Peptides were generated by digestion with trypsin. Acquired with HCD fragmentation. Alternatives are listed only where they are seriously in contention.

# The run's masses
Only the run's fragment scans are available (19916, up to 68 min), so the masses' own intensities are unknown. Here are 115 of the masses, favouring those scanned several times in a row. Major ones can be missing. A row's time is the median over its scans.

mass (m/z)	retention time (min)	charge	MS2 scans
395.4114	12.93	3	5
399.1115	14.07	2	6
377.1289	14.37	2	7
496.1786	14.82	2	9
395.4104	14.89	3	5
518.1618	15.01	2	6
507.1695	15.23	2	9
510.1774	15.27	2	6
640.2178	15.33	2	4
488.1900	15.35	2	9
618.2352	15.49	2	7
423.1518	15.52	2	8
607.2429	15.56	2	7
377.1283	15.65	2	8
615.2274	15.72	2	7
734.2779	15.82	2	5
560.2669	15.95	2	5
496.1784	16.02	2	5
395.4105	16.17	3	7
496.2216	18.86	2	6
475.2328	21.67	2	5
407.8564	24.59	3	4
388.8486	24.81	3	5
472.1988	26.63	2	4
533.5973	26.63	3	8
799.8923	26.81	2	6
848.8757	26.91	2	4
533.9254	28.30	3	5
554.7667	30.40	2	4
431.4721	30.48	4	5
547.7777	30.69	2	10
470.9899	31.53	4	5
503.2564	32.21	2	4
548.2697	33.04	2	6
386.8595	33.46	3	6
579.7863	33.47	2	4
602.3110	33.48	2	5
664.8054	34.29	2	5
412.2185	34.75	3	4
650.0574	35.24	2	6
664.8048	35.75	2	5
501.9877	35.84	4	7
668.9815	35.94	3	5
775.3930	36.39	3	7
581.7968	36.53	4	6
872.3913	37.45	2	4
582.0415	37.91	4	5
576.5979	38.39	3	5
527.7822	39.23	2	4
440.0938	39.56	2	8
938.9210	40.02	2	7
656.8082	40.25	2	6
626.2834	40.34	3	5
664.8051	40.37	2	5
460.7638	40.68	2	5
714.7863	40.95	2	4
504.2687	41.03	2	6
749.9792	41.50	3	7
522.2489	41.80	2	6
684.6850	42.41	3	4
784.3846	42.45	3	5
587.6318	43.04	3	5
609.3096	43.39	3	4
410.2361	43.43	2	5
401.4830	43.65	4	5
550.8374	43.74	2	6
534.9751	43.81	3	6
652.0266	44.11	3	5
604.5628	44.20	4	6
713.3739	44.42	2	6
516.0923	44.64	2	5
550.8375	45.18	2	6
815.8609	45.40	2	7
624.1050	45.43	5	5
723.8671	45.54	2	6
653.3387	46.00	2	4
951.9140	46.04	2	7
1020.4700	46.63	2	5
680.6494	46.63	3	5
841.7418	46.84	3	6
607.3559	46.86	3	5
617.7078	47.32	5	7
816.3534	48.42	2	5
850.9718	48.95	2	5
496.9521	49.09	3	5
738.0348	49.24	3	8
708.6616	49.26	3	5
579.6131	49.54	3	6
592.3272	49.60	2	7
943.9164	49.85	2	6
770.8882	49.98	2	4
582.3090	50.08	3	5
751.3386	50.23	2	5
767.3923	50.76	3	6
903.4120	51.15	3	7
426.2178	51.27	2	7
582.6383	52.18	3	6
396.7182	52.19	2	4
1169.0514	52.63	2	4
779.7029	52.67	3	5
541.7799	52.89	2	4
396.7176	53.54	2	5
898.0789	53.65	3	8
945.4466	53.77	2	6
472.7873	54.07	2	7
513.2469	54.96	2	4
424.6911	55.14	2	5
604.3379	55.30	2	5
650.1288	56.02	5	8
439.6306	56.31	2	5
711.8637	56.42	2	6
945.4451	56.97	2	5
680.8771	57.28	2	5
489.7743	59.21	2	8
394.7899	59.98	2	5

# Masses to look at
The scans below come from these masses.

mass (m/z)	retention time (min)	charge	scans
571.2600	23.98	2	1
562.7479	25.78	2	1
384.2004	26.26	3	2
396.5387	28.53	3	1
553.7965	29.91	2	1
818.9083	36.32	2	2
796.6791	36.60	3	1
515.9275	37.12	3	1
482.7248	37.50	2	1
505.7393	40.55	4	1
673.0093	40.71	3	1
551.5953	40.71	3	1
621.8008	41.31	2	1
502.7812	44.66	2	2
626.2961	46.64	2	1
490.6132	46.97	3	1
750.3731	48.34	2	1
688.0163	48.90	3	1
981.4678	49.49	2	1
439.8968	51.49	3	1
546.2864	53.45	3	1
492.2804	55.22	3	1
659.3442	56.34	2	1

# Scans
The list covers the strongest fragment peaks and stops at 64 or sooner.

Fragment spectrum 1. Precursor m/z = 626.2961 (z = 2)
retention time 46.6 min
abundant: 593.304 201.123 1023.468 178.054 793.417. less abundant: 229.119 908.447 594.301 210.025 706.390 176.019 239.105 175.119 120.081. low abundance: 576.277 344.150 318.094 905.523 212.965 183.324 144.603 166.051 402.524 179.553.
Proposed sequence: DLDDSLPSYAR
Est. probability: 0.99
Other possibilities: none
Annotation: 175.119 (y1); 201.123 (a2); 229.119 (b2); 318.094 (int. DDS); 344.150 (b3); 576.277 (y5-17); 593.304 (y5); 706.390 (y6); 793.417 (y7); 908.447 (y8); 1023.468 (y9)

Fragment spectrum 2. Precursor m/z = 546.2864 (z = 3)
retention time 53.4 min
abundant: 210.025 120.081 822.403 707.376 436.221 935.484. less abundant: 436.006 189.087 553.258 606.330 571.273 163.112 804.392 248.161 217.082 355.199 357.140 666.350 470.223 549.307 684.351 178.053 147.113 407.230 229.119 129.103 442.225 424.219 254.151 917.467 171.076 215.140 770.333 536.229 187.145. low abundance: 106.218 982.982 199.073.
Proposed sequence: SEGTLTIIDTGIGMTK
Est. probability: 0.99
Other possibilities: none
Annotation: 129.103 (y1-18); 147.113 (y1); 187.145 (int. TL-28); 189.087 (a2); 199.073 (b2-18); 215.140 (int. TL); 217.082 (b2); 229.119 (int. ID); 248.161 (y2); 357.140 (b4-18); 436.221 (y4); 470.223 (b5-18); 549.307 (y5); 571.273 (b6-18); 606.330 (y6); 684.351 (b7-18); 707.376 (y7); 804.392 (y8-18); 822.403 (y8); 935.484 (y9)

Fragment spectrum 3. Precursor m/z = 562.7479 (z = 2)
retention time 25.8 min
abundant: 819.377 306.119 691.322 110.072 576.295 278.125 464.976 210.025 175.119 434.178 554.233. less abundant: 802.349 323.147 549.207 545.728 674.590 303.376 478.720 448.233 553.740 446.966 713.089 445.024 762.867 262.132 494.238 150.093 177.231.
Proposed sequence: [-17.0265]-QGHQDQC[+57.0215]IR
Est. probability: 0.99
Other possibilities: none
Annotation: 110.072 (imm. H); 175.119 (y1); 278.125 (a3); 306.119 (b3); 323.147 (int. GHQ); 434.178 (b4); 448.233 (y3); 478.720 (y7(2+)); 549.207 (b5); 553.740 (precursor-18(2+)); 554.233 (precursor-17(2+)); 576.295 (y4); 691.322 (y5); 802.349 (y6-17); 819.377 (y6)

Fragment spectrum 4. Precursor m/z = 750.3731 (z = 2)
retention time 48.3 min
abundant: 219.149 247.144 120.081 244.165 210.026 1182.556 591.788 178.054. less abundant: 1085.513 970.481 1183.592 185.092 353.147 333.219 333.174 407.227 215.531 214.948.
Proposed sequence: VFAPDGTYELYPK
Est. probability: 0.99
Other possibilities: none
Annotation: 120.081 (imm. F); 219.149 (a2); 244.165 (y2); 247.144 (b2); 407.227 (y3); 591.788 (y10(2+)); 970.481 (y8); 1085.513 (y9); 1182.556 (y10)

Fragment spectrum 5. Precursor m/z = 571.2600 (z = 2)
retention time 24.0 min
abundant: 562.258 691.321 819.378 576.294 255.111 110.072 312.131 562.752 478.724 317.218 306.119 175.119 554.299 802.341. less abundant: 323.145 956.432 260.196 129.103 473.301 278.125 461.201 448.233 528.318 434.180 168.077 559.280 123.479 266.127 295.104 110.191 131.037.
Compared with scan 3, this peptide measures about 17.02 Da heavier. Recurring here: scan 3's y1, y3, y4, y5, y6 and y7(2+). Moved by the same mass: scan 3's b3 to 323.145.
Proposed sequence: QGHQDQC[+57.0215]IR
Est. probability: 0.99
Other possibilities: none
Annotation: 110.072 (imm. H); 168.077 (b2-18); 175.119 (y1); 306.119 (b3-17); 323.145 (b3); 434.180 (b4-17); 448.233 (y3); 478.724 (y7(2+)); 562.258 (precursor-18(2+)); 562.752 (precursor-17(2+)); 576.294 (y4); 691.321 (y5); 802.341 (y6-17); 819.378 (y6); 956.432 (y7)

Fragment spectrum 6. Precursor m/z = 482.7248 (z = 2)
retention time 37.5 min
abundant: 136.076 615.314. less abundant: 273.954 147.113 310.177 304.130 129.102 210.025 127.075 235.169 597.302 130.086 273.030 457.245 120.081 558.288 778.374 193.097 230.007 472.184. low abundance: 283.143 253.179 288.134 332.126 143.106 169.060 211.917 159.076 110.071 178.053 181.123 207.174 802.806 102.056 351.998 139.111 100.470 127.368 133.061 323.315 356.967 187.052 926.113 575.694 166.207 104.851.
Proposed sequence: EGYGTFYK
Est. probability: 0.99
Other possibilities: none
Annotation: 102.056 (a1); 120.081 (imm. F); 129.102 (y1-18); 130.086 (y1-17); 136.076 (imm. Y); 147.113 (y1); 159.076 (a2); 169.060 (b2-18); 310.177 (y2); 332.126 (b3-18); 457.245 (y3); 558.288 (y4); 597.302 (y5-18); 615.314 (y5); 778.374 (y6)

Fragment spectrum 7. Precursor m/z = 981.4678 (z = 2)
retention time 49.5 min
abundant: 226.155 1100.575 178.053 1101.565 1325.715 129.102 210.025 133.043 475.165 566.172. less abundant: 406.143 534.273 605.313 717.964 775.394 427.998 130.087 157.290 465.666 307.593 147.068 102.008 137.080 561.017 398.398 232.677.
Proposed sequence: unknown

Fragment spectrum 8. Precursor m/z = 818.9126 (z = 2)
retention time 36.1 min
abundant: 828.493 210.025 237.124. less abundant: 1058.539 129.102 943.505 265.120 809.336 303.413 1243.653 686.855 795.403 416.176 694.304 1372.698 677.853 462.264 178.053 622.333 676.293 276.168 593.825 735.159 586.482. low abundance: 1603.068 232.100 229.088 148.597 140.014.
Proposed sequence: TYEGKDDPGVLSVTR
Est. probability: 0.99
Other possibilities: none
Annotation: 237.124 (a2); 265.120 (b2); 276.168 (y2); 416.176 (int. GKDD); 462.264 (y4); 593.825 (y11(2+)); 622.333 (y12(2+)); 676.293 (b6-18); 677.853 (y13-18(2+)); 686.855 (y13(2+)); 694.304 (b6); 809.336 (b7); 828.493 (y8); 943.505 (y9); 1058.539 (y10); 1243.653 (y12); 1372.698 (y13)

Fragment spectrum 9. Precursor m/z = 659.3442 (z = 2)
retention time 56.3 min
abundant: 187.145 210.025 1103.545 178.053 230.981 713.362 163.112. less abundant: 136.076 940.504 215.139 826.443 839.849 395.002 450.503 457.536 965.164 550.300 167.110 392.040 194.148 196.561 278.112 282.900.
Proposed sequence: TIYNLYIFDR
Est. probability: 0.99
Other possibilities: none
Annotation: 136.076 (imm. Y); 187.145 (a2); 215.139 (b2); 278.112 (int. YN); 550.300 (y4); 713.362 (y5); 826.443 (y6); 940.504 (y7); 1103.545 (y8)

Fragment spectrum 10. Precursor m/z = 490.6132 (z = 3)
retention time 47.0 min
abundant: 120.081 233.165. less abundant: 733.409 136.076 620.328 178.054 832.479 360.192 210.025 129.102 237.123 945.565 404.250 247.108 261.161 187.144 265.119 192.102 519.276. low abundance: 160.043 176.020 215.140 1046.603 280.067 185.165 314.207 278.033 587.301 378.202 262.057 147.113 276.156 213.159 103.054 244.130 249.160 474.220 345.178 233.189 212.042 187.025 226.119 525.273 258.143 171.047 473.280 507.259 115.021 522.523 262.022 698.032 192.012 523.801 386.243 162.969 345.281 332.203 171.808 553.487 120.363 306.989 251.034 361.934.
Proposed sequence: FLYTLVITDKEK
Est. probability: 0.99
Other possibilities: none
Annotation: 120.081 (imm. F); 129.102 (y1-18); 136.076 (imm. Y); 147.113 (y1); 185.165 (int. LV-28); 187.144 (int. TL-28); 213.159 (int. LV); 215.140 (int. TL); 233.165 (a2); 237.123 (int. YT-28); 244.130 (int. DK); 247.108 (int. YT-18); 258.143 (y2-18); 261.161 (b2); 265.119 (int. YT); 276.156 (y2); 314.207 (int. TLV); 345.178 (int. TDK); 360.192 (int. LYT-18); 378.202 (int. LYT); 386.243 (y3-18); 404.250 (y3); 473.280 (y8(2+)); 474.220 (int. TDKE); 507.259 (b4-18); 519.276 (y4); 525.273 (b4); 620.328 (y5); 733.409 (y6); 832.479 (y7); 945.565 (y8); 1046.603 (y9)

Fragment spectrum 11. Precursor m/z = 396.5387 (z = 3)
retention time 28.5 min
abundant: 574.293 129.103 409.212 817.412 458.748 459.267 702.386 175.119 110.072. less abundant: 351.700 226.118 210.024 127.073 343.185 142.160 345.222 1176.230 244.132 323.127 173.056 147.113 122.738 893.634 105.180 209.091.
Proposed sequence: DGVVDKDNGIR
Est. probability: 0.99
Other possibilities: none
Annotation: 173.056 (b2); 175.119 (y1); 244.132 (a3); 343.185 (y6-17(2+)); 345.222 (y3); 351.700 (y6(2+)); 409.212 (y7(2+)); 458.748 (y8(2+)); 459.267 (y4); 574.293 (y5); 702.386 (y6); 817.412 (y7)

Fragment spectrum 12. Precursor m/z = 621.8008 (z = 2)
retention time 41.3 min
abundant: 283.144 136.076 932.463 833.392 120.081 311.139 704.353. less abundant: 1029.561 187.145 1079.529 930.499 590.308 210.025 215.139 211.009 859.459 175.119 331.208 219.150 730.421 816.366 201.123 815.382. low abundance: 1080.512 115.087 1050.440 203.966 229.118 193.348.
Proposed sequence: YFVENGAMGVR
Est. probability: 0.99
Other possibilities: none
Annotation: 120.081 (imm. F); 136.076 (imm. Y); 175.119 (y1); 201.123 (int. VE-28); 229.118 (int. VE); 283.144 (a2); 311.139 (b2); 331.208 (y3); 590.308 (y6); 704.353 (y7); 815.382 (y8-18); 816.366 (y8-17); 833.392 (y8); 932.463 (y9); 1079.529 (y10)

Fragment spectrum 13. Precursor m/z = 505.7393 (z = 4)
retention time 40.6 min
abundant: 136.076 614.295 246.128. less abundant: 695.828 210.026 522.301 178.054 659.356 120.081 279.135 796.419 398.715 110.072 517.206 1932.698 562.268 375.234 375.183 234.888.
Proposed sequence: C[+57.0215]IGDALYSQSEHHFISR
Est. probability: 0.90
Other possibilities: none
Annotation: 110.072 (imm. H); 120.081 (imm. F); 136.076 (imm. Y); 246.128 (a2); 375.234 (y3); 398.715 (y6(2+)); 517.206 (b5); 522.301 (y4); 562.268 (y9-17(2+)); 614.295 (y10(2+)); 659.356 (y5); 695.828 (y11(2+)); 796.419 (y6)

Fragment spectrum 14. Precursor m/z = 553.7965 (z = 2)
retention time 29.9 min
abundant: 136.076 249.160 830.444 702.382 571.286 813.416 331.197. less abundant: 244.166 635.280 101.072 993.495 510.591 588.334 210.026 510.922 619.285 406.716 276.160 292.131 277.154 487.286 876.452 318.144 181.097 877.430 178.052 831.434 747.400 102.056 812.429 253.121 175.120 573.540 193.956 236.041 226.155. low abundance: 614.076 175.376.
Proposed sequence: LYQNTGVSPK
Est. probability: 0.99
Other possibilities: none
Annotation: 101.072 (imm. Q); 136.076 (imm. Y); 226.155 (y2-18); 244.166 (y2); 249.160 (a2); 277.154 (b2); 292.131 (int. YQ); 331.197 (y3); 406.716 (y8-18(2+)); 487.286 (y5); 588.334 (y6); 702.382 (y7); 812.429 (y8-18); 813.416 (y8-17); 993.495 (y9)

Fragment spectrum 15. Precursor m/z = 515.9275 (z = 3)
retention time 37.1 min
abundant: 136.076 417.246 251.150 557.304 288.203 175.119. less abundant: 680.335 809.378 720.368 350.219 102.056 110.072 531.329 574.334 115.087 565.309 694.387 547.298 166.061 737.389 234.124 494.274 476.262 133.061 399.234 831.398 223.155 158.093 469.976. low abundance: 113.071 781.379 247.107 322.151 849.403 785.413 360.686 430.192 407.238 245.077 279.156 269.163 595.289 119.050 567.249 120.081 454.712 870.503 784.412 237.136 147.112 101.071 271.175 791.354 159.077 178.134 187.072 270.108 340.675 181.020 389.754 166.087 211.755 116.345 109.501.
Proposed sequence: LHVGSADEYRELR at M+1
Est. probability: 0.90
Other possibilities: none
Annotation: 102.056 (imm. E); 110.072 (imm. H); 136.076 (imm. Y); 158.093 (y1-17); 159.077 (int. SA); 175.119 (y1); 187.072 (int. AD); 223.155 (a2); 237.136 (int. HV); 245.077 (int. DE); 251.150 (b2); 271.175 (y2-17); 288.203 (y2); 340.675 (b7(2+)); 350.219 (b3); 399.234 (y3-18); 407.238 (b4); 417.246 (y3); 476.262 (b5-18); 494.274 (b5); 547.298 (b6-18); 565.309 (b6); 680.335 (b7); 781.379 (a8); 809.378 (b8)

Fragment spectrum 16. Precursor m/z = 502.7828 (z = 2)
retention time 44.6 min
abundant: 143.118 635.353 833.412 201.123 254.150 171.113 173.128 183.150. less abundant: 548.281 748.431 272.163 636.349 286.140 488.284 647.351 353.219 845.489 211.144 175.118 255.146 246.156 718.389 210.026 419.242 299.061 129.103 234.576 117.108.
Proposed sequence: no reliable match
Several fragments fit a peptide of similar m/z: GIDAVEFPR (2+, m/z 502.26): 171.113 (b2); 175.118 (y1); 286.140 (b3); 419.242 (y3); 548.281 (y4); 647.351 (y5); 718.389 (y6); 833.412 (y7)

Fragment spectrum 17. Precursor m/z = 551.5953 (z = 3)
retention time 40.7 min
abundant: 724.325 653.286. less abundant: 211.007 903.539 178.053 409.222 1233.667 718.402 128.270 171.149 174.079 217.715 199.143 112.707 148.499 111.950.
Proposed sequence: LTQEASDAIADEYAR
Est. probability: 0.60
Other possibilities: none
Annotation: 409.222 (y3); 653.286 (y5); 724.325 (y6)

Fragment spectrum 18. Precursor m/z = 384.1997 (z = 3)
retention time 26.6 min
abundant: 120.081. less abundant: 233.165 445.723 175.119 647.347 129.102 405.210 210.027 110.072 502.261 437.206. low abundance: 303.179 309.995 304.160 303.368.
Proposed sequence: FLNENKTER
Est. probability: 0.99
Other possibilities: none
Annotation: 120.081 (imm. F); 175.119 (y1); 233.165 (a2); 304.160 (y2); 405.210 (y3); 437.206 (y7-17(2+)); 445.723 (y7(2+)); 502.261 (y8(2+)); 647.347 (y5)

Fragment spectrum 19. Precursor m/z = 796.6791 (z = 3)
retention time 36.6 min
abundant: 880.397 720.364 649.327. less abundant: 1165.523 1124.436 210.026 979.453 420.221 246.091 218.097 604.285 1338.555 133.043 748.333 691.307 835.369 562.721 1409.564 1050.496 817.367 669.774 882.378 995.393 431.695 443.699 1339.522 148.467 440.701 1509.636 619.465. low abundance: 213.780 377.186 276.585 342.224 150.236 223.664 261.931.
Proposed sequence: RDGFGASGSC[+57.0215]EVDAVC[+57.0215]ATQSGTR
Est. probability: 0.99
Other possibilities: none
Annotation: 133.043 (imm. C(cam)); 420.221 (y4); 431.695 (y8-18(2+)); 440.701 (y8(2+)); 562.721 (b11(2+)); 604.285 (b6); 649.327 (y6); 669.774 (b13(2+)); 691.307 (b7); 720.364 (y7); 748.333 (b8); 817.367 (b9-18); 835.369 (b9); 880.397 (y8); 979.453 (y9); 995.393 (b10); 1050.496 (y10); 1124.436 (b11); 1165.523 (y11); 1338.555 (b13); 1409.564 (b14)

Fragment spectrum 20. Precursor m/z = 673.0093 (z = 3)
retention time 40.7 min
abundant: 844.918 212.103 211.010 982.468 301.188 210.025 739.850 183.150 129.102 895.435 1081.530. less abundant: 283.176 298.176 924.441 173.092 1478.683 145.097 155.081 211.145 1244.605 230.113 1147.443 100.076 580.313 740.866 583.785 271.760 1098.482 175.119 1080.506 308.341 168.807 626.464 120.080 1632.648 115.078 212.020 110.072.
Proposed sequence: ATGVPISFYVSPNKDEHR
Est. probability: 0.99
Other possibilities: none
Annotation: 110.072 (imm. H); 120.080 (imm. F); 145.097 (a2); 155.081 (b2-18); 173.092 (b2); 175.119 (y1); 183.150 (int. PI-28); 211.145 (int. PI); 212.103 (b3-18); 230.113 (b3); 298.176 (int. PIS); 739.850 (y12(2+)); 844.918 (y14(2+)); 895.435 (y7); 982.468 (y8); 1081.530 (y9); 1244.605 (y10); 1478.683 (y12)

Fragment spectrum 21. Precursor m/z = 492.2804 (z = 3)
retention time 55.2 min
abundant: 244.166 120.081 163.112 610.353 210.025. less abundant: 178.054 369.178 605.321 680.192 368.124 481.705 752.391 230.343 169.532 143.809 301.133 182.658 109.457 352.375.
Proposed sequence: KLGPVDLFVFDPK
Est. probability: 0.90
Other possibilities: none
Annotation: 120.081 (imm. F); 244.166 (y2); 369.178 (int. GPVD); 605.321 (y5); 610.353 (b6); 752.391 (y6)

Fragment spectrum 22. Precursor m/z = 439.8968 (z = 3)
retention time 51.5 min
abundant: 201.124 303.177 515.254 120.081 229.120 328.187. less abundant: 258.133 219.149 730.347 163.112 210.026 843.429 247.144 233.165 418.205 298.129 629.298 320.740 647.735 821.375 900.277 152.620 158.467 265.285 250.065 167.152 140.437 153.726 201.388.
Proposed sequence: DLVFITNPDQR
Est. probability: 0.99
Other possibilities: none
Annotation: 120.081 (imm. F); 201.124 (a2); 219.149 (int. VF-28); 229.120 (b2); 247.144 (int. VF); 258.133 (y4(2+)); 303.177 (y2); 328.187 (b3); 418.205 (y3); 515.254 (y4); 629.298 (y5); 730.347 (y6); 843.429 (y7)

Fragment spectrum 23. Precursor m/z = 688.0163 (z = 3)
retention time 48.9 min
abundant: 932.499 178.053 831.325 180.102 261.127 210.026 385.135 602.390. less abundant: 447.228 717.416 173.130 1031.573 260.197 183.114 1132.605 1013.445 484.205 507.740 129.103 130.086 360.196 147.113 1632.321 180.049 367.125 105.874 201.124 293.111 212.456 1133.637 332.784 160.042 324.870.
Proposed sequence: LM[+15.9949]VSPDGDVTVTNDGATILK
Est. probability: 0.99
Other possibilities: none
Annotation: 129.103 (y1-18); 130.086 (y1-17); 147.113 (y1); 173.130 (int. VT-28); 183.114 (int. VT-18); 201.124 (int. VT); 260.197 (y2); 261.127 (b2); 360.196 (b3); 385.135 (int. PDGD); 447.228 (b4); 484.205 (int. PDGDV); 602.390 (y6); 717.416 (y7); 932.499 (y9); 1031.573 (y10)

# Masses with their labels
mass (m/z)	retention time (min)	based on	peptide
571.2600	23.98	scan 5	QGHQDQC[+57.0215]IR
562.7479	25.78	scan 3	[-17.0265]-QGHQDQC[+57.0215]IR
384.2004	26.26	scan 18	FLNENKTER
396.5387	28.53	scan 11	DGVVDKDNGIR
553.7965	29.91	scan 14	LYQNTGVSPK
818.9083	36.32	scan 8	TYEGKDDPGVLSVTR
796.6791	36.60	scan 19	RDGFGASGSC[+57.0215]EVDAVC[+57.0215]ATQSGTR
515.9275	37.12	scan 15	LHVGSADEYRELR at M+1
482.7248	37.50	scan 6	EGYGTFYK
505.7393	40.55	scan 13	C[+57.0215]IGDALYSQSEHHFISR
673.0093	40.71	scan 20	ATGVPISFYVSPNKDEHR
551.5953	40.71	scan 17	LTQEASDAIADEYAR (uncertain)
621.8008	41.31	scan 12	YFVENGAMGVR
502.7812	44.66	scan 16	unlabelled
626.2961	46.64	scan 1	DLDDSLPSYAR
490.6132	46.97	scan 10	FLYTLVITDKEK
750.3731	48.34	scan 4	VFAPDGTYELYPK
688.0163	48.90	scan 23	LM[+15.9949]VSPDGDVTVTNDGATILK
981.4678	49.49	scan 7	unlabelled
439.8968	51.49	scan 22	DLVFITNPDQR
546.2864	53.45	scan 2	SEGTLTIIDTGIGMTK
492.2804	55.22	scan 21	KLGPVDLFVFDPK
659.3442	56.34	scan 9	TIYNLYIFDR